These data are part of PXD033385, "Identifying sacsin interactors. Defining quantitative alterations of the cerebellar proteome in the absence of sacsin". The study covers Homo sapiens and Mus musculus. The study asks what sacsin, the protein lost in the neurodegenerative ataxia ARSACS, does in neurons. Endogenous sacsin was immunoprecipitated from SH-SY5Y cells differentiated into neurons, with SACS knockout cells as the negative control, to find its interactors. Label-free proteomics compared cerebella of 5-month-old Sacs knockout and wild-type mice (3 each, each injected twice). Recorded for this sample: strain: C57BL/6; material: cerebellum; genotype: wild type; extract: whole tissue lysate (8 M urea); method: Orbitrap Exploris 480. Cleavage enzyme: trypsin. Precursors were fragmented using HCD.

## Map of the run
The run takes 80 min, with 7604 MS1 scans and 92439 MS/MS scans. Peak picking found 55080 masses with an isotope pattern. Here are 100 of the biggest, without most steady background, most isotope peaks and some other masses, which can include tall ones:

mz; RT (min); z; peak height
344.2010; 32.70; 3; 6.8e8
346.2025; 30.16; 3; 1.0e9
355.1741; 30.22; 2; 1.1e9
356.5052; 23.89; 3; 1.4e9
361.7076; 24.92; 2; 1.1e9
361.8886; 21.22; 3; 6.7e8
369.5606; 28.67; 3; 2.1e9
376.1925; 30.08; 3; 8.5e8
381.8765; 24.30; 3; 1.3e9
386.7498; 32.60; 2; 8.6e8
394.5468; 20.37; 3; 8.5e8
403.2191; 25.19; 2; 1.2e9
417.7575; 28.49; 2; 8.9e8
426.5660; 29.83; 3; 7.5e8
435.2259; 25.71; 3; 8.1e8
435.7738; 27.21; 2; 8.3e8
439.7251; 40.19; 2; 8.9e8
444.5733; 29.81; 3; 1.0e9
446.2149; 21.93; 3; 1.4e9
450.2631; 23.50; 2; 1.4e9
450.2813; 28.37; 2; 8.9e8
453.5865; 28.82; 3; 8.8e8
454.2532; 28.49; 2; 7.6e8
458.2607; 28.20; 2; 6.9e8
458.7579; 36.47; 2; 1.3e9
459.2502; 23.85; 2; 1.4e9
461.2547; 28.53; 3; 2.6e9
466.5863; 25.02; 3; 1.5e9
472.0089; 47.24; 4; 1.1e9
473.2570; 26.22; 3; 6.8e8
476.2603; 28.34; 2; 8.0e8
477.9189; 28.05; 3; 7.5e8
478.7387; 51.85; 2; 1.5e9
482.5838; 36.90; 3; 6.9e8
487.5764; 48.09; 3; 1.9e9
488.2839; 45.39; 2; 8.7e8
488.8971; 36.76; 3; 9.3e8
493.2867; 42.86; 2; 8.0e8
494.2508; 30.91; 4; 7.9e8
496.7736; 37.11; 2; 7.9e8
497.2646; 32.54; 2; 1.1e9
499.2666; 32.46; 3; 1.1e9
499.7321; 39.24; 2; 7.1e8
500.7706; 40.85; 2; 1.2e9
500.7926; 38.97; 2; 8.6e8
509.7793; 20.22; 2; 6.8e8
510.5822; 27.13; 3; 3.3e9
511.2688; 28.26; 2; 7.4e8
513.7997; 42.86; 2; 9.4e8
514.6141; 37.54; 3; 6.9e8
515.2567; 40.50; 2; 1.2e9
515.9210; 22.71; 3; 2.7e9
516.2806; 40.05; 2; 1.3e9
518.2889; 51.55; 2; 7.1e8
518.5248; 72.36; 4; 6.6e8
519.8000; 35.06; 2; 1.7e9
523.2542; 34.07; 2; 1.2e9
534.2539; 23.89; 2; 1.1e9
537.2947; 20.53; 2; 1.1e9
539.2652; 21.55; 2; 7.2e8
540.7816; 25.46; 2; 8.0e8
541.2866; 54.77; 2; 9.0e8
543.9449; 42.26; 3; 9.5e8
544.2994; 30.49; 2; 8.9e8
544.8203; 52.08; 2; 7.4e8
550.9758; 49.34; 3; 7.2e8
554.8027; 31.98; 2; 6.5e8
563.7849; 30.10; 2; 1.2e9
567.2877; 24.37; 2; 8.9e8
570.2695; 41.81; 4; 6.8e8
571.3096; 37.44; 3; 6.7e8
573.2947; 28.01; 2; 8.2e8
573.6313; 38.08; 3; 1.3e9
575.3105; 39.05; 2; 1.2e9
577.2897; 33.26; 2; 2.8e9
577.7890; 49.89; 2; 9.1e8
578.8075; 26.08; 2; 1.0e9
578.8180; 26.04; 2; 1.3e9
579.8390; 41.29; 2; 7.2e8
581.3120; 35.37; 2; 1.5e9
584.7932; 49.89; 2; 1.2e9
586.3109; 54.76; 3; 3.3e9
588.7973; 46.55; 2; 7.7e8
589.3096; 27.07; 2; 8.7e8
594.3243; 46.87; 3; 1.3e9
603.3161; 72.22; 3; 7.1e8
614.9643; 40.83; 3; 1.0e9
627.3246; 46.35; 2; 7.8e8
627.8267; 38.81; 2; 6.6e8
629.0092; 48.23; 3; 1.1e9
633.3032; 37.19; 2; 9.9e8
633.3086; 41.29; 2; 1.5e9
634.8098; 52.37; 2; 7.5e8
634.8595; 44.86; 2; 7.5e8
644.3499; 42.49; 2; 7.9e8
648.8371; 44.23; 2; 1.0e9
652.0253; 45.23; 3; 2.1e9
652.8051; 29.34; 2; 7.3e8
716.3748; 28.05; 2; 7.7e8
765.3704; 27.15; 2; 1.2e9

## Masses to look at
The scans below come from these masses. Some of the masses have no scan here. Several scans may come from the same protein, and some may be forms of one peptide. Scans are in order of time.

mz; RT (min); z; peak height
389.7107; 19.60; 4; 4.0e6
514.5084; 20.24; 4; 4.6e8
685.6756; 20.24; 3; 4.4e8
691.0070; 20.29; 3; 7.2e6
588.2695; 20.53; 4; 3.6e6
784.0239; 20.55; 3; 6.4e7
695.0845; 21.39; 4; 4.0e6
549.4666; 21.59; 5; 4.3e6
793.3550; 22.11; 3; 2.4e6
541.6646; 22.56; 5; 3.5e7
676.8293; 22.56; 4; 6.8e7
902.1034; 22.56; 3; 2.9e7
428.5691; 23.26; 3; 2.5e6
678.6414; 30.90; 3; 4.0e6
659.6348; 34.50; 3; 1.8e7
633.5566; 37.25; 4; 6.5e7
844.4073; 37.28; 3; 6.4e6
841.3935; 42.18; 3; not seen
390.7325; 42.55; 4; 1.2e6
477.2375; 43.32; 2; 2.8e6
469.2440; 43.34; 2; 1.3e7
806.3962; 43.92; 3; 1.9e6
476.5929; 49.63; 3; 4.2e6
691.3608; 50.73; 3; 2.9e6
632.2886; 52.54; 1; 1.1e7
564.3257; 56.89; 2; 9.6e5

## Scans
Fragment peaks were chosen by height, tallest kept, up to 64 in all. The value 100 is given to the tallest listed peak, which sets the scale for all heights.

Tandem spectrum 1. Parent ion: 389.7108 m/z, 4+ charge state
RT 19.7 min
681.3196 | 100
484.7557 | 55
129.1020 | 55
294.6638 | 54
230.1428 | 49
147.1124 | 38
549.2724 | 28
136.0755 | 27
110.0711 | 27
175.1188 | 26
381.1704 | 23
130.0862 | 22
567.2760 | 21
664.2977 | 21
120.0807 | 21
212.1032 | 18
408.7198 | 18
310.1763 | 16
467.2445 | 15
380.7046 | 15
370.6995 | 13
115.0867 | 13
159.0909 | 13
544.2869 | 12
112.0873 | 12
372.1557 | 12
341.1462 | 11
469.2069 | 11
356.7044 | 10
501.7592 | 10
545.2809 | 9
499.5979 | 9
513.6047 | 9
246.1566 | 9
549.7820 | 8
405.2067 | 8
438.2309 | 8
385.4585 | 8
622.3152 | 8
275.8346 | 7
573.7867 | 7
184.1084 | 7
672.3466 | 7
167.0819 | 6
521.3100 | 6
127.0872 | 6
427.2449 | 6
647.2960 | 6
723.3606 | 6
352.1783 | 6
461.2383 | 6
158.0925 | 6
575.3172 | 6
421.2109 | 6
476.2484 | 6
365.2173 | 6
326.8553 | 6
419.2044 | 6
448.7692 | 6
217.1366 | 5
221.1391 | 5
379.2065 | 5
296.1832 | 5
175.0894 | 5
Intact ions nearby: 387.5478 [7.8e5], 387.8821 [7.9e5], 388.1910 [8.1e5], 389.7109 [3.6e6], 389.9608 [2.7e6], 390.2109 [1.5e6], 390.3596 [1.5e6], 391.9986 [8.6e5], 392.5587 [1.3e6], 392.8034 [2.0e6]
Top candidate: RRPGSWLDEQRR
Reliability: very strong, 99%
Also possible: none in contention
Peak annotations:
- 175.1188: y1
- 230.1428: y3^2
- 294.6638: y4^2
- 352.1783: y5^2
- 408.7198: y6^2
- 501.7592: y7^2
- 545.2809: y8^2
- 573.7867: y9^2
- 622.3152: y10^2
- 467.2445: y11^3
- 370.6995: b6^2
- 427.2449: b7^2
- 484.7557: b8^2
- 549.2724: b9^2
- 461.2383: b11^3
- 158.0925: y1-NH3
- 296.1832: b2-NH3
- 723.3606: b6-NH3
- 476.2484: b8-NH3^2
- 385.4585: prec-NH3^4
- 112.0873: immonium R-NH3
- 159.0909: immonium W

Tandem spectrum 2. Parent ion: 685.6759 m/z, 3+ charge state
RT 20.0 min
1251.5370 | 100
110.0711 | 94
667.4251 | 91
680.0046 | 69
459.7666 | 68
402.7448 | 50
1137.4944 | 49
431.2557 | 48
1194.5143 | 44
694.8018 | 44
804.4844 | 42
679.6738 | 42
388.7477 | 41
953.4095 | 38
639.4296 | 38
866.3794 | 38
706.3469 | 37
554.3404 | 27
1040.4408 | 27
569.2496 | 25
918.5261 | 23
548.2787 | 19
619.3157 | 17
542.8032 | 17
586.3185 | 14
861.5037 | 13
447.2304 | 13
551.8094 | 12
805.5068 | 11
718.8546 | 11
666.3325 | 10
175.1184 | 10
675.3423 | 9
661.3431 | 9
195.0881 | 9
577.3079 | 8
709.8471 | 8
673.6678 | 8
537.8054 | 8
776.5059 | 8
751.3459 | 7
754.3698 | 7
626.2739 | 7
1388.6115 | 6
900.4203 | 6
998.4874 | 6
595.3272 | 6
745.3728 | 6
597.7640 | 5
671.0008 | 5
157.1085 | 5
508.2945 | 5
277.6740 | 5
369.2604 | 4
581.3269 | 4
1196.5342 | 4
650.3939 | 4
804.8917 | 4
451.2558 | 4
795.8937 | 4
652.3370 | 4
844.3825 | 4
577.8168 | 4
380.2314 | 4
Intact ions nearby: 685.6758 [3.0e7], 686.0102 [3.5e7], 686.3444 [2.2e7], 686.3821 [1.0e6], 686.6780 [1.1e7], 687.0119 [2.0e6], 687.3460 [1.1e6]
Top candidate: RVLGQLHGGPSSC[Carbamidomethyl]SATGTNR
Reliability: very strong, 99%
Also possible: none in contention
Peak annotations:
- 175.1184: y1
- 447.2304: y4
- 548.2787: y5
- 619.3157: y6
- 706.3469: y7
- 866.3794: y8
- 953.4095: y9
- 1040.4408: y10
- 1137.4944: y11
- 569.2496: y11^2
- 1194.5143: y12
- 597.7640: y12^2
- 1251.5370: y13
- 626.2739: y13^2
- 694.8018: y14^2
- 751.3459: y15^2
- 900.4203: y18^2
- 369.2604: b3
- 554.3404: b5
- 277.6740: b5^2
- 667.4251: b6
- 804.4844: b7
- 402.7448: b7^2
- 861.5037: b8
- 431.2557: b8^2
- 918.5261: b9
- 459.7666: b9^2
- 508.2945: b10^2
- 551.8094: b11^2
- 595.3272: b12^2
- 675.3423: b13^2
- 718.8546: b14^2
- 754.3698: b15^2
- 804.8917: b16^2
- 157.1085: y1-H2O
- 650.3939: b6-NH3
- 451.2558: b9-NH3^2
- 542.8032: b11-H2O^2
- 586.3185: b12-H2O^2
- 666.3325: b13-H2O^2
- 709.8471: b14-H2O^2
- 745.3728: b15-H2O^2
- 795.8937: b16-H2O^2
- 639.4296: a6
- 679.6738: prec-H2O^3
- 680.0046: prec-NH3^3
- 195.0881: internal-HG
- 110.0711: immonium H

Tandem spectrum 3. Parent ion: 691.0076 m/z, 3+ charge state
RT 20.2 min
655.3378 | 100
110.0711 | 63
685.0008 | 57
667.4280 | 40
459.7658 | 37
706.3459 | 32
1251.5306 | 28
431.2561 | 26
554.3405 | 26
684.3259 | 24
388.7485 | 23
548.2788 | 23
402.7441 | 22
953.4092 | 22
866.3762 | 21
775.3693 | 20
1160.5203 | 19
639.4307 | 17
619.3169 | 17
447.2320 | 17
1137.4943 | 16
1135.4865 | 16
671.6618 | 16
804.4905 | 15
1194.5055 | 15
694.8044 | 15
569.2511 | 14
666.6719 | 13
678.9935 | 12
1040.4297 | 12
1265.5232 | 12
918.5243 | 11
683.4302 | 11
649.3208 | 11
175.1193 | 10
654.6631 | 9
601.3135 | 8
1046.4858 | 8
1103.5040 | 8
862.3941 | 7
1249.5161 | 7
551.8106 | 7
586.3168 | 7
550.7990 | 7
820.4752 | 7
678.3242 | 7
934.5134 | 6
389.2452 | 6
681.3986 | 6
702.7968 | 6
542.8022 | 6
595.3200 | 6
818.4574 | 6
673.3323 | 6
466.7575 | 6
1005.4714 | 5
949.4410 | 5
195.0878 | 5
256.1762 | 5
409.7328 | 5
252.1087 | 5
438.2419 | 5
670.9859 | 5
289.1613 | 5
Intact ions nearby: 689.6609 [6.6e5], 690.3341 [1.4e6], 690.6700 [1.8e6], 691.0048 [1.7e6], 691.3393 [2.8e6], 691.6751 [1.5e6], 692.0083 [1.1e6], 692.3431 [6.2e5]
Against scan 2, the neutral mass is about 16.00 Da heavier. Recurring here: that scan's y1, y4, y5, y6, y7, y8, y9 and y10. Shifted by that mass, divided by the ion's charge: that scan's y14^2 to 702.7968.
Top candidate: RVLGQLHGGP[Oxidation]SSC[Carbamidomethyl]SATGTNR
Reliability: weak, 60%
Also possible: RVLGQLH[Oxidation]GGPSSC[Carbamidomethyl]SATGTNR (very weak, 10%)
Peak annotations for the first candidate:
- 175.1193: y1
- 289.1613: y2
- 447.2320: y4
- 548.2788: y5
- 619.3169: y6
- 706.3459: y7
- 866.3762: y8
- 953.4092: y9
- 1040.4297: y10
- 702.7968: y14^2
- 256.1762: b2
- 554.3405: b5
- 667.4280: b6
- 804.4905: b7
- 402.7441: b7^2
- 431.2561: b8^2
- 918.5243: b9
- 459.7658: b9^2
- 1135.4865: y11-H2O
- 1249.5161: y13-H2O
- 949.4410: y19-NH3^2
- 550.7990: b11-H2O^2
- 639.4307: a6
- 685.0008: prec-H2O^3
- 195.0878: internal-HG
- 252.1087: internal-HGG
- 110.0711: immonium H

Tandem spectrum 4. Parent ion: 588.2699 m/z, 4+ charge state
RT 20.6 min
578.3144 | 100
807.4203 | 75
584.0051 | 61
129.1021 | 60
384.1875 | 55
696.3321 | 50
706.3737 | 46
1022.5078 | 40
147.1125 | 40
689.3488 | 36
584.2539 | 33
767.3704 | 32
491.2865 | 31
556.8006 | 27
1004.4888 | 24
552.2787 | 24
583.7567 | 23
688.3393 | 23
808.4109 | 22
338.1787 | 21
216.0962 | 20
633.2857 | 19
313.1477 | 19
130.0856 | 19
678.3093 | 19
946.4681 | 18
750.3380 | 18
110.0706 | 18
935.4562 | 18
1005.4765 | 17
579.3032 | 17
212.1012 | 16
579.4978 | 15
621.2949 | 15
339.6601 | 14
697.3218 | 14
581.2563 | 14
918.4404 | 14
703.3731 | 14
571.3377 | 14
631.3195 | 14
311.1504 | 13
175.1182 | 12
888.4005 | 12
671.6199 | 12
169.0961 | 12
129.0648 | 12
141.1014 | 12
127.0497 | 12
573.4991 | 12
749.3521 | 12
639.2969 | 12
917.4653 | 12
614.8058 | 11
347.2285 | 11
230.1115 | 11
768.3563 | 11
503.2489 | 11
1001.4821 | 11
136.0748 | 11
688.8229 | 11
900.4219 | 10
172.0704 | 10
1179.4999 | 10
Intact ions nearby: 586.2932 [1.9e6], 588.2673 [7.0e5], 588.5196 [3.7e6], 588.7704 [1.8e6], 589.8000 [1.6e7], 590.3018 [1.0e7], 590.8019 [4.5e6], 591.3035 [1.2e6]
Top candidate: APNTPASGANGDGSMSQTQSGSTVK
Reliability: very strong, 98%
Also possible: none in contention
Peak annotations:
- 147.1125: y1
- 347.2285: y3
- 491.2865: y5
- 578.3144: y6
- 706.3737: y7
- 807.4203: y8
- 1022.5078: y10
- 169.0961: b2
- 384.1875: b4
- 552.2787: b6
- 696.3321: b8
- 767.3704: b9
- 129.1021: y1-H2O
- 130.0856: y1-NH3
- 689.3488: y7-NH3
- 917.4653: y9-H2O
- 1004.4888: y10-H2O
- 1005.4765: y10-NH3
- 503.2489: y10-NH3^2
- 621.2949: b7-H2O
- 749.3521: b9-H2O
- 750.3380: b9-NH3
- 1179.4999: b14-H2O
- 141.1014: a2
- 584.0051: prec-NH3^4
- 129.0648: internal-GA
- 172.0704: internal-NG
- 212.1012: internal-PN
- 216.0962: internal-NT
- 230.1115: internal-QT
- 313.1477: internal-PNT
- 584.2539: prec-NH3^4 M+1

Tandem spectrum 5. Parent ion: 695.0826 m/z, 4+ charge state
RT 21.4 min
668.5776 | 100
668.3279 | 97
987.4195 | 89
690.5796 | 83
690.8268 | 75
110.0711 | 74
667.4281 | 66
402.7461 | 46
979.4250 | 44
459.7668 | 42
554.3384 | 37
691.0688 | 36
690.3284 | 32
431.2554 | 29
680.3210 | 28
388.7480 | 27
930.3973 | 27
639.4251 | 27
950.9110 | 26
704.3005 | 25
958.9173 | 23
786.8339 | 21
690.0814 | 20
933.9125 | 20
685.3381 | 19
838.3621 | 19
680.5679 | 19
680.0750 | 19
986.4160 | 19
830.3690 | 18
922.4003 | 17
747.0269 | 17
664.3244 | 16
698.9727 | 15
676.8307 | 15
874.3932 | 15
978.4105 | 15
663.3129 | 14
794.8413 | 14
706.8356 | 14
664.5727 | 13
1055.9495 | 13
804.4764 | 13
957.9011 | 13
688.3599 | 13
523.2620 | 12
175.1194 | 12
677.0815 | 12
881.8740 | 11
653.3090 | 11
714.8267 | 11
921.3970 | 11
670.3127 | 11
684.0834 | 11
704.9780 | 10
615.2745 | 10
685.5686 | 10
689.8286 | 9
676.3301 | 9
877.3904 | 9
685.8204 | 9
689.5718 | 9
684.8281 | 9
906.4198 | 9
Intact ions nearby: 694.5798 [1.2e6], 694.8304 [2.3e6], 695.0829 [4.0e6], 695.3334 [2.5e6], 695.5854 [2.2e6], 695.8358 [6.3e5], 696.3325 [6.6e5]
Top candidate: unidentified

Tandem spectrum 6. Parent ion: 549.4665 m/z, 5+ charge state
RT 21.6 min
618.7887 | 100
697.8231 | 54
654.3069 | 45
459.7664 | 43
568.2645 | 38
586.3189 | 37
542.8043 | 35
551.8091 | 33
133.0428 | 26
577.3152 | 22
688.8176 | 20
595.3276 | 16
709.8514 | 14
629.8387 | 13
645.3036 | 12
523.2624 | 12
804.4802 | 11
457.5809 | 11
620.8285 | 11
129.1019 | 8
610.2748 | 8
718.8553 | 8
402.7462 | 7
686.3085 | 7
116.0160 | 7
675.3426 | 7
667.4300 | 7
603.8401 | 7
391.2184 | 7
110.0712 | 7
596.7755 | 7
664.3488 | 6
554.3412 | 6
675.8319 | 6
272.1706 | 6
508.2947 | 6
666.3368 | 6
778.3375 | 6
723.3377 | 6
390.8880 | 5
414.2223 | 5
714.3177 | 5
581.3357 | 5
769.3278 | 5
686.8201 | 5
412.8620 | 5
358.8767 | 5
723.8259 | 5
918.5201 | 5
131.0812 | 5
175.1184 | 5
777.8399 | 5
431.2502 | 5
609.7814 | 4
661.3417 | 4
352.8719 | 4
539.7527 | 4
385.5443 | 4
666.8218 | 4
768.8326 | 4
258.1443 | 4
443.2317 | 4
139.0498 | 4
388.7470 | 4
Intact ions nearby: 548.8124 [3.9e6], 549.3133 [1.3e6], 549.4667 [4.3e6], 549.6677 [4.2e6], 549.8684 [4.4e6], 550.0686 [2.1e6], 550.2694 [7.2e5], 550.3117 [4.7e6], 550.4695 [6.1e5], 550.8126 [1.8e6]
Top candidate: RVLGQLHGGPSSC[Carbamidomethyl]SATGT[Dehydrated]NRSDQYGR
Reliability: weak, 45%
Also possible: RVLGQLHGGPSSC[Carbamidomethyl]SATGTNRS[Dehydrated]DQYGR (very weak, 25%); RVLGQLHGGPSSC[Carbamidomethyl]SATGTNRSD[Dehydrated]QYGR (very weak, 20%)
Peak annotations for the first candidate:
- 175.1184: y1
- 523.2624: y4
- 539.7527: y9^2
- 568.2645: y10^2
- 618.7887: y11^2
- 412.8620: y11^3
- 654.3069: y12^2
- 697.8231: y13^2
- 777.8399: y14^2
- 554.3412: b5
- 667.4300: b6
- 804.4802: b7
- 402.7462: b7^2
- 431.2502: b8^2
- 918.5201: b9
- 459.7664: b9^2
- 508.2947: b10^2
- 551.8091: b11^2
- 595.3276: b12^2
- 675.3426: b13^2
- 718.8553: b14^2
- 609.7814: y11-H2O^2
- 610.2748: y11-NH3^2
- 645.3036: y12-H2O^2
- 688.8176: y13-H2O^2
- 768.8326: y14-H2O^2
- 769.3278: y14-NH3^2
- 542.8043: b11-H2O^2
- 586.3189: b12-H2O^2
- 666.3368: b13-H2O^2
- 666.8218: b13-NH3^2
- 709.8514: b14-H2O^2
- 110.0712: immonium H
- 133.0428: immonium C(cam)
- 778.3375: y14^2 M+1

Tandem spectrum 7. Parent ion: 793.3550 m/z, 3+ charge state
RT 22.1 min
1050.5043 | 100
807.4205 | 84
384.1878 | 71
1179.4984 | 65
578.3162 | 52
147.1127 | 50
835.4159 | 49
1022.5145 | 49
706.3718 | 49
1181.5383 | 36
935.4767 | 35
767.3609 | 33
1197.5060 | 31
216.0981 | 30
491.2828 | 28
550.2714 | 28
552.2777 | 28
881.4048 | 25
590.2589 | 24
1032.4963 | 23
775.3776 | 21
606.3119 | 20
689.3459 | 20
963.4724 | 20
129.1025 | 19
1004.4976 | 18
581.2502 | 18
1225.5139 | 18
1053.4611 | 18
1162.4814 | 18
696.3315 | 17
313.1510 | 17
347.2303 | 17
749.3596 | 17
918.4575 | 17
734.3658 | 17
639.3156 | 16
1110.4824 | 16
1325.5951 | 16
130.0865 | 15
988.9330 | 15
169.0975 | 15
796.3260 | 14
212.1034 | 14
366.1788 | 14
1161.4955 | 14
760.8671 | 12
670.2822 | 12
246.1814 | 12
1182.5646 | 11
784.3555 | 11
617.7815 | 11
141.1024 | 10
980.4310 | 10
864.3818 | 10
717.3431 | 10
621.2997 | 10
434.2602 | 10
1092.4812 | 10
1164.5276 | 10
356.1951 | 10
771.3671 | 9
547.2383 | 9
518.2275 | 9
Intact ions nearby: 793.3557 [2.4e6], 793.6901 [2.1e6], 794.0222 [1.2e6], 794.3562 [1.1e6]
Relative to scan 4, this peptide measures about 27.99 Da heavier. The peaks in common include scan 4's b8, b9, y1, y3, y5, y6, y7 and y8. Shifted by that mass: scan 4's y10 to 1050.5043.
Top candidate: APNTPASGANGDGSMS[Formyl]QTQSGSTVK
Reliability: moderate, 80%
Also possible: none in contention
Peak annotations:
- 147.1127: y1
- 246.1814: y2
- 347.2303: y3
- 434.2602: y4
- 491.2828: y5
- 578.3162: y6
- 706.3718: y7
- 807.4205: y8
- 935.4767: y9
- 1050.5043: y10
- 1181.5383: y11
- 1325.5951: y13
- 169.0975: b2
- 384.1878: b4
- 552.2777: b6
- 639.3156: b7
- 696.3315: b8
- 767.3609: b9
- 881.4048: b10
- 1053.4611: b12
- 1110.4824: b13
- 1197.5060: b14
- 129.1025: y1-H2O
- 130.0865: y1-NH3
- 689.3459: y7-NH3
- 918.4575: y9-NH3
- 1032.4963: y10-H2O
- 1164.5276: y11-NH3
- 988.9330: y21-H2O^2
- 366.1788: b4-H2O
- 621.2997: b7-H2O
- 749.3596: b9-H2O
- 864.3818: b10-NH3
- 1092.4812: b13-H2O
- 1179.4984: b14-H2O
- 141.1024: a2
- 356.1951: a4
- 212.1034: internal-PN
- 216.0981: internal-NT
- 313.1510: internal-PNT

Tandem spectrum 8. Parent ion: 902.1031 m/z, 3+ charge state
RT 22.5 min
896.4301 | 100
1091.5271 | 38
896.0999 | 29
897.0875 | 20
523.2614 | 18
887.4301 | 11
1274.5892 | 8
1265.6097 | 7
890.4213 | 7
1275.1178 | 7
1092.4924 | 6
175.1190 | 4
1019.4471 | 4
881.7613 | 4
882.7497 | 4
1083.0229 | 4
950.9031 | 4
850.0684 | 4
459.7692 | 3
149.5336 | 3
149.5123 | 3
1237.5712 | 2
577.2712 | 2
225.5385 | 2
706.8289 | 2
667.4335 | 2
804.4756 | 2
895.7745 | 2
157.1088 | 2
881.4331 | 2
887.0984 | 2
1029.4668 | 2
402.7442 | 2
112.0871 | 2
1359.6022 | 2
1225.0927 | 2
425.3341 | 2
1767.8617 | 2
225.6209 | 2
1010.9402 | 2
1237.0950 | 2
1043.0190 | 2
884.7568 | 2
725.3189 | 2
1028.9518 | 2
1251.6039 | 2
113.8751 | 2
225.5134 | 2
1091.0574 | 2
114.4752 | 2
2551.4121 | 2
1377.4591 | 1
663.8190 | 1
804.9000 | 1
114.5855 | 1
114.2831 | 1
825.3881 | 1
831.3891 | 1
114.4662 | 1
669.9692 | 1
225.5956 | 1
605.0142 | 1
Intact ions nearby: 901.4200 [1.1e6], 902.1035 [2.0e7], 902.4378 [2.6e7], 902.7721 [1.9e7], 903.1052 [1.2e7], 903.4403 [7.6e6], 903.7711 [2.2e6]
Relative to scan 2, this peptide measures about 649.28 Da heavier. Shared peaks include that scan's b6, b7, b7^2, b9^2 and y1. Moved by the same mass, divided by the ion's charge: scan 2's y13^2 to 950.9031 (y19^2 here), y14^2 to 1019.4471 (y20^2 here).
Top candidate: RVLGQLHGGPSSCSATGTNRSDQYGR
Reliability: strong, 90%
Also possible: none in contention
Peak annotations:
- 175.1190: y1
- 523.2614: y4
- 725.3189: y6
- 881.4331: y7
- 577.2712: y10^2
- 706.8289: y13^2
- 950.9031: y19^2
- 1019.4471: y20^2
- 1274.5892: y25^2
- 850.0684: y25^3
- 667.4335: b6
- 804.4756: b7
- 402.7442: b7^2
- 459.7692: b9^2
- 804.9000: b17^2
- 1091.5271: b22^2
- 1237.0950: b24^2
- 1265.6097: b25^2
- 157.1088: y1-H2O
- 1237.5712: y11-NH3
- 1010.9402: y20-NH3^2
- 1083.0229: b22-NH3^2
- 896.0999: prec-H2O^3
- 896.4301: prec-NH3^3
- 112.0871: immonium R-NH3

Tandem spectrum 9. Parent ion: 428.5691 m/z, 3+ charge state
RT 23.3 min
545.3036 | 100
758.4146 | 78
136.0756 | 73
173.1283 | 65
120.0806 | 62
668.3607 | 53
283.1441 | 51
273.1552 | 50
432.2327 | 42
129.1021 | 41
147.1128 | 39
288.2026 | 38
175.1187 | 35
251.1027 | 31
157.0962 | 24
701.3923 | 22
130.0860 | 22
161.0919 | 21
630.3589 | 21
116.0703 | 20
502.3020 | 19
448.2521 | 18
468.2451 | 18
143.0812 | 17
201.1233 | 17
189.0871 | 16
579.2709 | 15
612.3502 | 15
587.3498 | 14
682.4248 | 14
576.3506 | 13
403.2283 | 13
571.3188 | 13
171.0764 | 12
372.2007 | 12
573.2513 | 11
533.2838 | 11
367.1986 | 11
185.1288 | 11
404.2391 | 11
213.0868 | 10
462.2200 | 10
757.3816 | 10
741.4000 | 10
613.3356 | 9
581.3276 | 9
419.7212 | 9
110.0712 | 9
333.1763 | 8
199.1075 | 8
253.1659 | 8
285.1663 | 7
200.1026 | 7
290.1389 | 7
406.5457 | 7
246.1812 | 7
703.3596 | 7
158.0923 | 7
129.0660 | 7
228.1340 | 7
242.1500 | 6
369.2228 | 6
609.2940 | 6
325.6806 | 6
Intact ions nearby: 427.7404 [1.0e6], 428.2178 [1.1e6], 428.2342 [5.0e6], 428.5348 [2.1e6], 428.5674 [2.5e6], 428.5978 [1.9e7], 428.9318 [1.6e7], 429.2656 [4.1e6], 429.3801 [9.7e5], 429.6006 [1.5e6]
Top candidate: TVETLQHQLSK
Reliability: strong, 90%
Also possible: none in contention
Peak annotations:
- 147.1128: y1
- 612.3502: y5
- 201.1233: b2
- 129.1021: y1-H2O
- 130.0860: y1-NH3
- 533.2838: y9-H2O^2
- 173.1283: a2
- 110.0712: immonium H

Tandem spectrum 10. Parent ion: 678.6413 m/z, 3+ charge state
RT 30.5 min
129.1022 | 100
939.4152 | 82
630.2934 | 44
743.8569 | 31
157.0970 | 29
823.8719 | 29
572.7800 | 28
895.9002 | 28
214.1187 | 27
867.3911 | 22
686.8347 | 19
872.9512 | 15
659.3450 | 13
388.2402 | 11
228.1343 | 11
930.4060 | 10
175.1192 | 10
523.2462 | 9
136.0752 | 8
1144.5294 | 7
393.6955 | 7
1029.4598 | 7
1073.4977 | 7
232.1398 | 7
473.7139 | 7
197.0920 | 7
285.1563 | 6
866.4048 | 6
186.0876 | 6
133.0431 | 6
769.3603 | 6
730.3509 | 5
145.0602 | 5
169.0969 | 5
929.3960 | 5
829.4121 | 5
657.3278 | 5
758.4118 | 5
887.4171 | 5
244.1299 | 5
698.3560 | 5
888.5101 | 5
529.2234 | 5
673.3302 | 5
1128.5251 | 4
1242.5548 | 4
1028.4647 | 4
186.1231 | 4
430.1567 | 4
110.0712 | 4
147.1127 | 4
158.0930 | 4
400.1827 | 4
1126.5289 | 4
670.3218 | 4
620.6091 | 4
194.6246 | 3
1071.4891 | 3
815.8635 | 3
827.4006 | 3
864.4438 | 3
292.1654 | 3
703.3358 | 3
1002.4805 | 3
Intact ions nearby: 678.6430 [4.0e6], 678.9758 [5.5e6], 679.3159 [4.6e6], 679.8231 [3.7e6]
Top candidate: GVSGSC[Carbamidomethyl]NIDVVC[Carbamidomethyl]PEGDGRR
Reliability: very strong, 99%
Also possible: none in contention
Peak annotations:
- 175.1192: y1
- 388.2402: y3
- 194.6246: y3^2
- 393.6955: y7^2
- 473.7139: y8^2
- 523.2462: y9^2
- 572.7800: y10^2
- 630.2934: y11^2
- 686.8347: y12^2
- 743.8569: y13^2
- 823.8719: y14^2
- 867.3911: y15^2
- 895.9002: y16^2
- 939.4152: y17^2
- 157.0970: b2
- 244.1299: b3
- 930.4060: b18^2
- 158.0930: y1-NH3
- 769.3603: y7-NH3
- 929.3960: y8-NH3
- 1028.4647: y9-NH3
- 1242.5548: y11-NH3
- 129.1022: a2
- 145.0602: internal-SG
- 228.1343: internal-NI
- 133.0431: immonium C(cam)

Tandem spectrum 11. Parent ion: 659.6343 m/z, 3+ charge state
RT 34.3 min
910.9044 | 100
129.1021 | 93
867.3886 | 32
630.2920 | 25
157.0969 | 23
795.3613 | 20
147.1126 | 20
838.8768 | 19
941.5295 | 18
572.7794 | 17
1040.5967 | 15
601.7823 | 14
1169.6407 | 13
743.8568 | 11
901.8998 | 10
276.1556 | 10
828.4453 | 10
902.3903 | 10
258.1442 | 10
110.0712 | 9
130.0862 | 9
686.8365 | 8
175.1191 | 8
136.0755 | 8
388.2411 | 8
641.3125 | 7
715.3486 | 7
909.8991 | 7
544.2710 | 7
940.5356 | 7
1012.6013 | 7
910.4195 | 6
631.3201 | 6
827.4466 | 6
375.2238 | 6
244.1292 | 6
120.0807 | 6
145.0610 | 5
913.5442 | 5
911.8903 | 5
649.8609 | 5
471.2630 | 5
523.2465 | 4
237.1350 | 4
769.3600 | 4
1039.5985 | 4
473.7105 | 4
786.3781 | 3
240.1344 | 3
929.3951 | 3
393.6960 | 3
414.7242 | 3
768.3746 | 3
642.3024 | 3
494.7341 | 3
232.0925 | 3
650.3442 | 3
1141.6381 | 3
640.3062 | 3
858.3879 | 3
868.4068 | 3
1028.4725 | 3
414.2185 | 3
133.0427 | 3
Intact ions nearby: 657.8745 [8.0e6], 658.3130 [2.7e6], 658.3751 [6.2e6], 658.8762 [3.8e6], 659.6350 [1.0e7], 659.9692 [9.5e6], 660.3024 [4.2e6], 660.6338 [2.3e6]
Relative to scan 10, the neutral mass is about 57.02 Da lighter. Recurring here: scan 10's y7^2, y8^2, y9^2, y10^2, y11^2, y12^2, y13^2 and y15^2. Shifted by that mass, divided by the ion's charge: scan 10's b18^2 to 901.8998 (b17^2 here).
Top candidate: VSGSC[Carbamidomethyl]NIDVVC[Carbamidomethyl]PEGDGRR
Reliability: moderate, 70%
Also possible: VGSSC[Carbamidomethyl]NIDVVC[Carbamidomethyl]PEGDGRR (very weak, 30%)
Peak annotations for the first candidate:
- 175.1191: y1
- 388.2411: y3
- 786.3781: y7
- 393.6960: y7^2
- 473.7105: y8^2
- 523.2465: y9^2
- 572.7794: y10^2
- 630.2920: y11^2
- 686.8365: y12^2
- 743.8568: y13^2
- 867.3886: y15^2
- 244.1292: b3
- 901.8998: b17^2
- 768.3746: y7-H2O
- 769.3600: y7-NH3
- 929.3951: y8-NH3
- 858.3879: y15-H2O^2
- 232.0925: internal-SGS
- 133.0427: immonium C(cam)

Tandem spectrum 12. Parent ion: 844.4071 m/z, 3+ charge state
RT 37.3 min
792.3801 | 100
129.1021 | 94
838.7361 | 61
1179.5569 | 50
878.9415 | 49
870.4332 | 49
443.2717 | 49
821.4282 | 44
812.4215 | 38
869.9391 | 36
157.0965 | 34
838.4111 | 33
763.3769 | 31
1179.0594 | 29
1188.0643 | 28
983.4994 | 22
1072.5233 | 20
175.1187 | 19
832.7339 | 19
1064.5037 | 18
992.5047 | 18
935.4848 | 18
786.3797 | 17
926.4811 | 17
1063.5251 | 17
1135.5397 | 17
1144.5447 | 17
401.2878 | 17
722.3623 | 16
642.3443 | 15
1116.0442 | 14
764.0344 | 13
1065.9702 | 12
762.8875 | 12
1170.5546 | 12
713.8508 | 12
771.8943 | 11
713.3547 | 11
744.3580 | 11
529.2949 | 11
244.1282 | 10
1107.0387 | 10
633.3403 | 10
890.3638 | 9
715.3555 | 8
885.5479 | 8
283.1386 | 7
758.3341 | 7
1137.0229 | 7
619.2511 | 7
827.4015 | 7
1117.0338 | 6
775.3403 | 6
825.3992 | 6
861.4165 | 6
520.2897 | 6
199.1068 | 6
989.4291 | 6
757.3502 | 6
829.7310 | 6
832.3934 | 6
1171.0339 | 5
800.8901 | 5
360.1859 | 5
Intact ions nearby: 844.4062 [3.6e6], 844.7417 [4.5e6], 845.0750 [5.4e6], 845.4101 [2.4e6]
Relative to scan 10, the neutral mass is about 497.30 Da heavier. Recurring here: that scan's b2, b3 and y1. Moved by the same mass, divided by the ion's charge: scan 10's b18^2 to 1179.0594 (b22^2 here), y3 to 885.5479 (y7 here), y3^2 to 443.2717 (y7^2 here), y7^2 to 642.3443 (y11^2 here), y8^2 to 722.3623 (y12^2 here).
Top candidate: GVSGSC[Carbamidomethyl]NIDVVC[Carbamidomethyl]PEGDGRRDIIR
Reliability: very strong, 99%
Also possible: none in contention
Peak annotations:
- 175.1187: y1
- 401.2878: y3
- 885.5479: y7
- 443.2717: y7^2
- 529.2949: y9^2
- 642.3443: y11^2
- 722.3623: y12^2
- 771.8943: y13^2
- 821.4282: y14^2
- 878.9415: y15^2
- 935.4848: y16^2
- 992.5047: y17^2
- 1072.5233: y18^2
- 1116.0442: y19^2
- 1144.5447: y20^2
- 1188.0643: y21^2
- 792.3801: y21^3
- 825.3992: y22^3
- 157.0965: b2
- 244.1282: b3
- 775.3403: b8
- 890.3638: b9
- 989.4291: b10
- 1065.9702: b20^2
- 1179.0594: b22^2
- 520.2897: y9-H2O^2
- 633.3403: y11-H2O^2
- 713.3547: y12-H2O^2
- 713.8508: y12-NH3^2
- 762.8875: y13-H2O^2
- 763.3769: y13-NH3^2
- 812.4215: y14-H2O^2
- 869.9391: y15-H2O^2
- 870.4332: y15-NH3^2
- 926.4811: y16-H2O^2
- 983.4994: y17-H2O^2
- 1063.5251: y18-H2O^2
- 1107.0387: y19-H2O^2
- 1135.5397: y20-H2O^2
- 1179.5569: y21-NH3^2
- 283.1386: b4-H2O
- 129.1021: a2
- 838.4111: prec-H2O^3
- 838.7361: prec-NH3^3

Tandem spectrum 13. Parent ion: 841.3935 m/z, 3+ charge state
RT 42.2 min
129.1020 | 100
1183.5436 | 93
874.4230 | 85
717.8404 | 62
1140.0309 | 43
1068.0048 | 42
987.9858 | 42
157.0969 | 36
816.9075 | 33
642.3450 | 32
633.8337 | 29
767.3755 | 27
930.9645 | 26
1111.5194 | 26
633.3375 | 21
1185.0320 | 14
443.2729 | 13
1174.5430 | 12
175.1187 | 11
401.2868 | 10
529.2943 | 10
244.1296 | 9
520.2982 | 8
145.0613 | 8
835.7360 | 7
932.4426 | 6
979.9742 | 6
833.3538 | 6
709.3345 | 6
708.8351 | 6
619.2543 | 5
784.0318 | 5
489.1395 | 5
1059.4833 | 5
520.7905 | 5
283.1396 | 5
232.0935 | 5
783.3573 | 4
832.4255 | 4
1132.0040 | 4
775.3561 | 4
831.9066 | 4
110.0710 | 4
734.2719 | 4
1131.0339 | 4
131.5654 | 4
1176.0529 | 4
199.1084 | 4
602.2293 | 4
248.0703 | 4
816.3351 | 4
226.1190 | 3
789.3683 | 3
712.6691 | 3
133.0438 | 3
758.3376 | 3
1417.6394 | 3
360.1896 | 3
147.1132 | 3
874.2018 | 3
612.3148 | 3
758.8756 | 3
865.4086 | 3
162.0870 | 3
Compared with scan 12, the neutral mass is about 9.04 Da lighter. Shared peaks include scan 12's b2, b3, y1, y3, y7^2, y9^2 and y11^2. Shifted by that mass, divided by the ion's charge: that scan's b22^2 to 1174.5430, y12^2 to 717.8404, y13^2 to 767.3755, y14^2 to 816.9075, y15^2 to 874.4230.
Top candidate: GVSGSC[Carbamidomethyl]NIDVVC[Trioxidation]PEGDGRRDIIR
Reliability: strong, 90%
Also possible: none in contention
Peak annotations:
- 175.1187: y1
- 401.2868: y3
- 443.2729: y7^2
- 529.2943: y9^2
- 642.3450: y11^2
- 717.8404: y12^2
- 767.3755: y13^2
- 816.9075: y14^2
- 874.4230: y15^2
- 930.9645: y16^2
- 987.9858: y17^2
- 1068.0048: y18^2
- 1111.5194: y19^2
- 1140.0309: y20^2
- 1183.5436: y21^2
- 789.3683: y21^3
- 157.0969: b2
- 244.1296: b3
- 1174.5430: b22^2
- 633.3375: y11-H2O^2
- 633.8337: y11-NH3^2
- 1417.6394: y12-NH3
- 708.8351: y12-H2O^2
- 709.3345: y12-NH3^2
- 1059.4833: y18-NH3^2
- 226.1190: b3-H2O
- 283.1396: b4-H2O
- 129.1020: a2
- 145.0613: internal-SG
- 232.0935: internal-SGS
- 248.0703: internal-SC[Carbamidomethyl]
- 133.0438: immonium C(cam)

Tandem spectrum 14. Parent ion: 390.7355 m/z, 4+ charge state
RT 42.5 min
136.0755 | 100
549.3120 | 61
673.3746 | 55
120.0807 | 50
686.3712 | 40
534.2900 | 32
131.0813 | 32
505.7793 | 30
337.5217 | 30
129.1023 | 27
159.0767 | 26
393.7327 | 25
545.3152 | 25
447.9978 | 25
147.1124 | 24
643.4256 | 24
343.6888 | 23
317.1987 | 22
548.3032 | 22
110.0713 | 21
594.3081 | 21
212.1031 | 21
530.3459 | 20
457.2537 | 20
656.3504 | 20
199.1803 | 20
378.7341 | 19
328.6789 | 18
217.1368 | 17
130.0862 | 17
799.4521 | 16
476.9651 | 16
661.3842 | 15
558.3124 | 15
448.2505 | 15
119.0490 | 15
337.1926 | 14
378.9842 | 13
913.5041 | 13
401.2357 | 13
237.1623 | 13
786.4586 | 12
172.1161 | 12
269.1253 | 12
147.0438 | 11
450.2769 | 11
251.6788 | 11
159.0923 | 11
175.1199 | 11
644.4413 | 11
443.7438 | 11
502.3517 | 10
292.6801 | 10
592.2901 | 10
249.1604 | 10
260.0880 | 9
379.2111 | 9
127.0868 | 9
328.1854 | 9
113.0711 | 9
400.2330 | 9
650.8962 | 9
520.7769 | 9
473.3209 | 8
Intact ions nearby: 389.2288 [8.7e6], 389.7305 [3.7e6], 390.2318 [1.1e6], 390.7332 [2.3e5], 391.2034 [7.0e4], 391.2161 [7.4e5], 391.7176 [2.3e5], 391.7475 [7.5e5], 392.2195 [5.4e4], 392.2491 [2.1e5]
Top candidate: MIRFILIQNRAGK
Reliability: very strong, 99%
Also possible: none in contention
Peak annotations:
- 147.1124: y1
- 545.3152: y5
- 673.3746: y6
- 337.1926: y6^2
- 786.4586: y7
- 393.7327: y7^2
- 450.2769: y8^2
- 476.9651: y12^3
- 401.2357: b3
- 548.3032: b4
- 661.3842: b5
- 129.1023: y1-H2O
- 130.0862: y1-NH3
- 656.3504: y6-NH3
- 328.6789: y6-NH3^2
- 378.7341: b6-H2O^2
- 217.1368: a2
- 530.3459: internal-IRFI
- 120.0807: immonium F
Likely interfering peptide: TGPNLHGLFGR, 3+, precursor 390.21. Ions: b2 159.0767, y1 175.1199, y3 379.2111, y5 549.3120, y6 686.3712, y7 799.4521, y8 913.5041

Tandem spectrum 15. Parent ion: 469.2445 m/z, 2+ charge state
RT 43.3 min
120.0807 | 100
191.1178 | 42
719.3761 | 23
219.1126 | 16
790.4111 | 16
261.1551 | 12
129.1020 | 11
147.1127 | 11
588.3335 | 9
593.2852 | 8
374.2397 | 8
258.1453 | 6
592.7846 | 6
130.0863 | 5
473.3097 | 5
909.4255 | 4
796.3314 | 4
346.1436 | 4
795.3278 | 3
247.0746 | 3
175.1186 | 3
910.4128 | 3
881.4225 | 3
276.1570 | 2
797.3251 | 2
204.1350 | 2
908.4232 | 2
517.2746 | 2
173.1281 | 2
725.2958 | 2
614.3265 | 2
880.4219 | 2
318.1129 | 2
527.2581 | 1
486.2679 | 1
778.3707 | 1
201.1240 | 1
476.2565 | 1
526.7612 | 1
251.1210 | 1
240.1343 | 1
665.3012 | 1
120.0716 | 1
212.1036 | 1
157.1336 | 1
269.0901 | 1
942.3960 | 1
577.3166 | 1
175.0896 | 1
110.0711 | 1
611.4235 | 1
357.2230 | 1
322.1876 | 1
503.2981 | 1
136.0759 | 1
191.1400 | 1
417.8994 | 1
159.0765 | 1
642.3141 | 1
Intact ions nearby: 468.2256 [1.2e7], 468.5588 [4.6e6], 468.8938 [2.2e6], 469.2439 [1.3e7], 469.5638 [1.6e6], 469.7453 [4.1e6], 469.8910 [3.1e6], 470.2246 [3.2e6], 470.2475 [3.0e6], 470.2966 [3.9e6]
Top candidate: FAMDVIGGK
Reliability: very strong, 99%
Also possible: none in contention
Peak annotations:
- 147.1127: y1
- 204.1350: y2
- 261.1551: y3
- 374.2397: y4
- 473.3097: y5
- 588.3335: y6
- 719.3761: y7
- 790.4111: y8
- 219.1126: b2
- 129.1020: y1-H2O
- 130.0863: y1-NH3
- 191.1178: a2
- 247.0746: internal-MD
- 318.1129: internal-AMD
- 346.1436: internal-MDV
- 120.0807: immonium F

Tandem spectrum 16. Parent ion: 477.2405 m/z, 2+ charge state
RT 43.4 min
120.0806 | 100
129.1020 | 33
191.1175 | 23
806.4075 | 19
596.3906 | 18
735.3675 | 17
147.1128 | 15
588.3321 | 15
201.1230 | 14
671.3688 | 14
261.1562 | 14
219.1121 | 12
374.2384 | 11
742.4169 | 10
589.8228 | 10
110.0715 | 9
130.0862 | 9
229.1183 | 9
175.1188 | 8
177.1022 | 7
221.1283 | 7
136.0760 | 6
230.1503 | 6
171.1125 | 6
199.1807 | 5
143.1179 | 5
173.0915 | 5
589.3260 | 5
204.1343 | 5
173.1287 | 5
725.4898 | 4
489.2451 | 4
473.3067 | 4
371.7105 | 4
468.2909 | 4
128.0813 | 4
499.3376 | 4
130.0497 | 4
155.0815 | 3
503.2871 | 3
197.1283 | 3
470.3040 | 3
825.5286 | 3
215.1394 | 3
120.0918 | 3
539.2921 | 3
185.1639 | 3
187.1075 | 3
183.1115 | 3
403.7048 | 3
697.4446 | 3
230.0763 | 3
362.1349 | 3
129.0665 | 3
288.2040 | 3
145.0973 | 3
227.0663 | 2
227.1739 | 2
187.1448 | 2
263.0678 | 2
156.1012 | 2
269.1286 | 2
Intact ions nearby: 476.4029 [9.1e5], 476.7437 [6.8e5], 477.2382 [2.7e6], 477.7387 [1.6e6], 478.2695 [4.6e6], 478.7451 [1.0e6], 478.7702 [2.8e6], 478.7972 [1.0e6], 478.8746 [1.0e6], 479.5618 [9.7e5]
Compared with scan 15, the neutral mass is about 15.99 Da heavier. The peaks in common include that scan's b2, y1, y2, y3, y4, y5 and y6. Moved by the same mass: scan 15's y7 to 735.3675, y8 to 806.4075.
Top candidate: FAM[Oxidation]DVIGGK
Reliability: very strong, 99%
Also possible: none in contention
Peak annotations:
- 147.1128: y1
- 204.1343: y2
- 261.1562: y3
- 374.2384: y4
- 473.3067: y5
- 588.3321: y6
- 735.3675: y7
- 806.4075: y8
- 403.7048: y8^2
- 219.1121: b2
- 129.1020: y1-H2O
- 130.0862: y1-NH3
- 187.1075: y2-NH3
- 671.3688: y7-CH4SO
- 191.1175: a2
- 143.1179: internal-IG-CO
- 171.1125: internal-IG
- 263.0678: internal-M[Oxidation]D
- 362.1349: internal-M[Oxidation]DV
- 120.0806: immonium F

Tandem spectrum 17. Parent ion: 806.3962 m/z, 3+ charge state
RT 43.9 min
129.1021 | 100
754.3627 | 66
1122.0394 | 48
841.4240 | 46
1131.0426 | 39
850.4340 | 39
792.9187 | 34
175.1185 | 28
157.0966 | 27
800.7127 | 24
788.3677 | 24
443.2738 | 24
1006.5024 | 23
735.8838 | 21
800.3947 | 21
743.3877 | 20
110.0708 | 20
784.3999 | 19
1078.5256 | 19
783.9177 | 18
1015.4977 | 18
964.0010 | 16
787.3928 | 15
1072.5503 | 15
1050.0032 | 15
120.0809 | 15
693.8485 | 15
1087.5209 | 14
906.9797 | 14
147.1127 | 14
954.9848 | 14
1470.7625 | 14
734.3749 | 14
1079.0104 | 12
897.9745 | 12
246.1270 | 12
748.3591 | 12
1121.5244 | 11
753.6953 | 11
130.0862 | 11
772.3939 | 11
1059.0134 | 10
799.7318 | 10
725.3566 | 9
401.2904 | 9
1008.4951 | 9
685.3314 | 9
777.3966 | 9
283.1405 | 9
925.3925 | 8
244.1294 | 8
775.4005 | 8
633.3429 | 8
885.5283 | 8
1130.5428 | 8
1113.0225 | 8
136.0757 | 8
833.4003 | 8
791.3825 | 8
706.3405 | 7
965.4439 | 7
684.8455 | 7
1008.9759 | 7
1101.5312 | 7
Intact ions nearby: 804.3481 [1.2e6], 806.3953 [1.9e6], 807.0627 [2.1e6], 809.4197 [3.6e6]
Compared with scan 12, this peptide measures about 114.03 Da lighter. The peaks in common include scan 12's b2, b3, y1, y3, y7 and y7^2. Shifted by that mass, divided by the ion's charge: that scan's b22^2 to 1122.0394, y18^2 to 1015.4977, y19^2 to 1059.0134, y20^2 to 1087.5209, y21^2 to 1131.0426.
Top candidate: GVSGSCNIDVVCPEGDGRRDIIR
Reliability: very strong, 99%
Also possible: none in contention
Peak annotations:
- 175.1185: y1
- 401.2904: y3
- 885.5283: y7
- 443.2738: y7^2
- 693.8485: y12^2
- 743.3877: y13^2
- 792.9187: y14^2
- 850.4340: y15^2
- 906.9797: y16^2
- 964.0010: y17^2
- 1015.4977: y18^2
- 1059.0134: y19^2
- 1087.5209: y20^2
- 725.3566: y20^3
- 1131.0426: y21^2
- 754.3627: y21^3
- 787.3928: y22^3
- 157.0966: b2
- 244.1294: b3
- 1122.0394: b22^2
- 633.3429: y11-H2O^2
- 684.8455: y12-H2O^2
- 685.3314: y12-NH3^2
- 734.3749: y13-H2O^2
- 783.9177: y14-H2O^2
- 784.3999: y14-NH3^2
- 841.4240: y15-H2O^2
- 897.9745: y16-H2O^2
- 954.9848: y17-H2O^2
- 1006.5024: y18-H2O^2
- 1050.0032: y19-H2O^2
- 1078.5256: y20-H2O^2
- 1079.0104: y20-NH3^2
- 283.1405: b4-H2O
- 1113.0225: b22-H2O^2
- 129.1021: a2
- 800.3947: prec-H2O^3
- 800.7127: prec-NH3^3

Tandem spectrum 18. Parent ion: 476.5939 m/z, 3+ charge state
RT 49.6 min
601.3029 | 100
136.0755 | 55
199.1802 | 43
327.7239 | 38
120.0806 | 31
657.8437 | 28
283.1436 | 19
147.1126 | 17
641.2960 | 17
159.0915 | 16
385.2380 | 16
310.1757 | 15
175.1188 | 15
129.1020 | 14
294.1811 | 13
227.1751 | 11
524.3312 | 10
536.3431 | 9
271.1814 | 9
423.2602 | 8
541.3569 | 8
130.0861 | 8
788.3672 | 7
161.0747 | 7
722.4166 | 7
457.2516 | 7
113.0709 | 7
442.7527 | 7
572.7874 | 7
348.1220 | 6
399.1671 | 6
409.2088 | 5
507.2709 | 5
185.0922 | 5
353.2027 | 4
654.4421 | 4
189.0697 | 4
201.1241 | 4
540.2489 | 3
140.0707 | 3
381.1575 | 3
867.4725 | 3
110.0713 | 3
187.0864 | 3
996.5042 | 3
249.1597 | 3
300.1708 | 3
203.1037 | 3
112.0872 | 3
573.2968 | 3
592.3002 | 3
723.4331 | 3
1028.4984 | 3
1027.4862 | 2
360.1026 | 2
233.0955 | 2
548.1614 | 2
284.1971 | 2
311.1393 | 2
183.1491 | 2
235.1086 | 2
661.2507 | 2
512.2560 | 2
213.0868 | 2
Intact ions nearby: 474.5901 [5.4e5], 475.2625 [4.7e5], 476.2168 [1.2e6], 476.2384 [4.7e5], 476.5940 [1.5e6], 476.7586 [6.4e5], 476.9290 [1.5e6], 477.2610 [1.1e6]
Top candidate: LLGMEDDIPLRR
Reliability: very strong, 99%
Also possible: none in contention
Peak annotations:
- 175.1188: y1
- 541.3569: y4
- 271.1814: y4^2
- 654.4421: y5
- 327.7239: y5^2
- 385.2380: y6^2
- 442.7527: y7^2
- 507.2709: y8^2
- 572.7874: y9^2
- 601.3029: y10^2
- 657.8437: y11^2
- 227.1751: b2
- 284.1971: b3
- 524.3312: y4-NH3
- 867.4725: y7-NH3
- 996.5042: y8-NH3
- 592.3002: y10-H2O^2
- 641.2960: b6-H2O
- 199.1802: a2
- 161.0747: internal-GM-CO
- 189.0697: internal-GM
- 360.1026: internal-EDD
- 112.0872: immonium R-NH3

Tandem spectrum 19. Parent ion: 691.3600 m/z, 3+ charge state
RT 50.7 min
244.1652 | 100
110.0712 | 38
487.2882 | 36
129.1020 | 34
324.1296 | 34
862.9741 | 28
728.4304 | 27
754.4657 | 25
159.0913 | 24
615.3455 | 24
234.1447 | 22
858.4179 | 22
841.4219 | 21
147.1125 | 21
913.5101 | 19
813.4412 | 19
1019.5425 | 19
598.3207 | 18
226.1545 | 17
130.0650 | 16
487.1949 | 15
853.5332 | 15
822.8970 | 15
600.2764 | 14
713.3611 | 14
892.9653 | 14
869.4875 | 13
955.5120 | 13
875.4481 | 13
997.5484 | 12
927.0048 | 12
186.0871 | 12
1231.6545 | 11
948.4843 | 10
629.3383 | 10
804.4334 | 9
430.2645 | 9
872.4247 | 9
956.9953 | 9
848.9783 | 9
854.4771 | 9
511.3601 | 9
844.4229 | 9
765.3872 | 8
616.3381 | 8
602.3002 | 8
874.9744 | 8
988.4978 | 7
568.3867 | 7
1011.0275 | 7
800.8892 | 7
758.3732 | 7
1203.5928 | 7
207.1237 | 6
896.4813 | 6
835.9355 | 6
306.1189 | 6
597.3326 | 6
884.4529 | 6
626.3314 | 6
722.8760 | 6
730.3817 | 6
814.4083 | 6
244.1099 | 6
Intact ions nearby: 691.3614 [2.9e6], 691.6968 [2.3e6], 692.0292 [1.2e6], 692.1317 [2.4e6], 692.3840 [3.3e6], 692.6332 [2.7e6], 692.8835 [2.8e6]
Top candidate: DAHYLLQPHGAPTWGAIPK
Reliability: very strong, 99%
Also possible: none in contention
Peak annotations:
- 147.1125: y1
- 244.1652: y2
- 869.4875: y8
- 997.5484: y10
- 1231.6545: y12
- 616.3381: y12^2
- 874.9744: y16^2
- 629.3383: y17^3
- 324.1296: b3
- 487.1949: b4
- 600.2764: b5
- 713.3611: b6
- 841.4219: b7
- 1203.5928: b11
- 602.3002: b11^2
- 822.8970: b15^2
- 858.4179: b16^2
- 129.1020: y1-H2O
- 226.1545: y2-H2O
- 306.1189: b3-H2O
- 244.1099: internal-WG
- 626.3314: internal-PTWGAI
- 110.0712: immonium H
- 159.0913: immonium W
Likely interfering peptide: KLGLVGWVQNTDRGTVQGQLQGPVSK, 4+, precursor 692.13. Ions: y2 234.1447, y4 430.2645, y5 487.2882, b5 511.3601, y6 615.3455, y7 728.4304, b7 754.4657, b8 853.5332, y9 913.5101

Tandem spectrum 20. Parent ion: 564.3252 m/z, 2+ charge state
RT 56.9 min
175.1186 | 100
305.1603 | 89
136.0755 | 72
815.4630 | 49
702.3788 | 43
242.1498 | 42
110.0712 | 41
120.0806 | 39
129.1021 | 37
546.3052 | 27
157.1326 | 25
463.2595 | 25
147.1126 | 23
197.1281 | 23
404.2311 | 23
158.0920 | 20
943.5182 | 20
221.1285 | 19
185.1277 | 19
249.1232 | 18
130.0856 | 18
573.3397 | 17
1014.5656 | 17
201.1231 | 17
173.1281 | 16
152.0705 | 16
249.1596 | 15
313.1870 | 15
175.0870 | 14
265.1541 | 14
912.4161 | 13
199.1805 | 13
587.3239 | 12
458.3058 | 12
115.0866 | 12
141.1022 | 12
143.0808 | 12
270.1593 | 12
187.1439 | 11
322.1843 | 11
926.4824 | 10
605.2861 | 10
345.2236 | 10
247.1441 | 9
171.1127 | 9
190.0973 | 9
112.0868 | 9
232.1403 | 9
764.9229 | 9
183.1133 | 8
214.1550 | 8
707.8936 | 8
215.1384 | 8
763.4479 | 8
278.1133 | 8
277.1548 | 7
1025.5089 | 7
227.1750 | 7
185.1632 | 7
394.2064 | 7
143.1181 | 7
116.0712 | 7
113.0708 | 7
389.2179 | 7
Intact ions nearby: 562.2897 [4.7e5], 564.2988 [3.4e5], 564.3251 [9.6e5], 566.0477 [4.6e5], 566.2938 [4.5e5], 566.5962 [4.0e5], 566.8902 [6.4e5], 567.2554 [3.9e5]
Top candidate: LAQLEDLIGR
Reliability: very strong, 99%
Also possible: none in contention
Peak annotations:
- 175.1186: y1
- 232.1403: y2
- 345.2236: y3
- 458.3058: y4
- 573.3397: y5
- 702.3788: y6
- 815.4630: y7
- 943.5182: y8
- 1014.5656: y9
- 185.1277: b2
- 313.1870: b3
- 158.0920: y1-NH3
- 926.4824: y8-NH3
- 463.2595: y8-H2O^2
- 157.1326: a2
- 112.0868: immonium R-NH3

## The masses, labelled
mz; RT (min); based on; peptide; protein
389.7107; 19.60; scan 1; RRPGSWLDEQRR; Cacna1g
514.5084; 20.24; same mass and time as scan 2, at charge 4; RVLGQLHGGPSSC[Carbamidomethyl]SATGTNR; Protease 1 (P15636) of Achromobacter lyticus, a contaminant
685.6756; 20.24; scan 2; RVLGQLHGGPSSC[Carbamidomethyl]SATGTNR; Protease 1 (P15636) of Achromobacter lyticus, a contaminant
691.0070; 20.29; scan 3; RVLGQLHGGP[Oxidation]SSC[Carbamidomethyl]SATGTNR (uncertain); Protease 1 (P15636) of Achromobacter lyticus, a contaminant, if the peptide is right
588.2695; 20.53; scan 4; APNTPASGANGDGSMSQTQSGSTVK; Protease 1 (P15636) of Achromobacter lyticus, a contaminant
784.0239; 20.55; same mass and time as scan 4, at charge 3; APNTPASGANGDGSMSQTQSGSTVK; Protease 1 (P15636) of Achromobacter lyticus, a contaminant
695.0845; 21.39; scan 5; not assigned; -
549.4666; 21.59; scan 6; RVLGQLHGGPSSC[Carbamidomethyl]SATGT[Dehydrated]NRSDQYGR (site uncertain); Protease 1 (P15636) of Achromobacter lyticus, a contaminant
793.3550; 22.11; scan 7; APNTPASGANGDGSMS[Formyl]QTQSGSTVK (uncertain); Protease 1 (P15636) of Achromobacter lyticus, a contaminant, if the peptide is right
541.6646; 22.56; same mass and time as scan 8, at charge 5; RVLGQLHGGPSSCSATGTNRSDQYGR; Protease 1 (P15636) of Achromobacter lyticus, a contaminant
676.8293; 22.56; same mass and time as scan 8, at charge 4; RVLGQLHGGPSSCSATGTNRSDQYGR; Protease 1 (P15636) of Achromobacter lyticus, a contaminant
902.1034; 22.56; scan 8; RVLGQLHGGPSSCSATGTNRSDQYGR; Protease 1 (P15636) of Achromobacter lyticus, a contaminant
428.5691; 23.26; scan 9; TVETLQHQLSK; Gcc2
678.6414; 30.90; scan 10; GVSGSC[Carbamidomethyl]NIDVVC[Carbamidomethyl]PEGDGRR; Protease 1 (P15636) of Achromobacter lyticus, a contaminant
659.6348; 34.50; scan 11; VSGSC[Carbamidomethyl]NIDVVC[Carbamidomethyl]PEGDGRR (uncertain); Protease 1 (P15636) of Achromobacter lyticus, a contaminant, if the peptide is right
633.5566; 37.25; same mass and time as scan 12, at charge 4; GVSGSC[Carbamidomethyl]NIDVVC[Carbamidomethyl]PEGDGRRDIIR; Protease 1 (P15636) of Achromobacter lyticus, a contaminant
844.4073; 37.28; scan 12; GVSGSC[Carbamidomethyl]NIDVVC[Carbamidomethyl]PEGDGRRDIIR; Protease 1 (P15636) of Achromobacter lyticus, a contaminant
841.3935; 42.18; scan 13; GVSGSC[Carbamidomethyl]NIDVVC[Trioxidation]PEGDGRRDIIR; Protease 1 (P15636) of Achromobacter lyticus, a contaminant
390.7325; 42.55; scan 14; MIRFILIQNRAGK; Ap2s1
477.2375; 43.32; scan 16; FAM[Oxidation]DVIGGK; Ptpn23
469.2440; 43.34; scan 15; FAMDVIGGK; Ptpn23
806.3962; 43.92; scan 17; GVSGSCNIDVVCPEGDGRRDIIR; Protease 1 (P15636) of Achromobacter lyticus, a contaminant
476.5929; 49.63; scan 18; LLGMEDDIPLRR; Trpm3
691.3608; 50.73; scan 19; DAHYLLQPHGAPTWGAIPK; Cacna1g
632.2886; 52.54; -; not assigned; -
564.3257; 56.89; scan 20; LAQLEDLIGR; Trpm3

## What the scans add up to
- Scans 1 and 19: 2 peptides of Voltage-dependent T-type calcium channel subunit alpha (Cacna1g, Q5SUF7). These scans cover residues 2103-2121 and 2260-2271 of its 2381 residues.
- Scans 2, 4, 6, 8, 10, 12, 13 and 17: 5 peptides of Protease 1 (P15636, Achromobacter lyticus), a common contaminant. These scans cover residues 206-228, 287-311 and 409-434 of its 653 residues. Scans 3, 7 and 11 may belong here too.
- Scans 18 and 20: 2 peptides of Transient receptor potential cation channel subfamily M member 3 (Trpm3, J9SQF3). These scans cover residues 622-633 and 1278-1287 of its 1732 residues.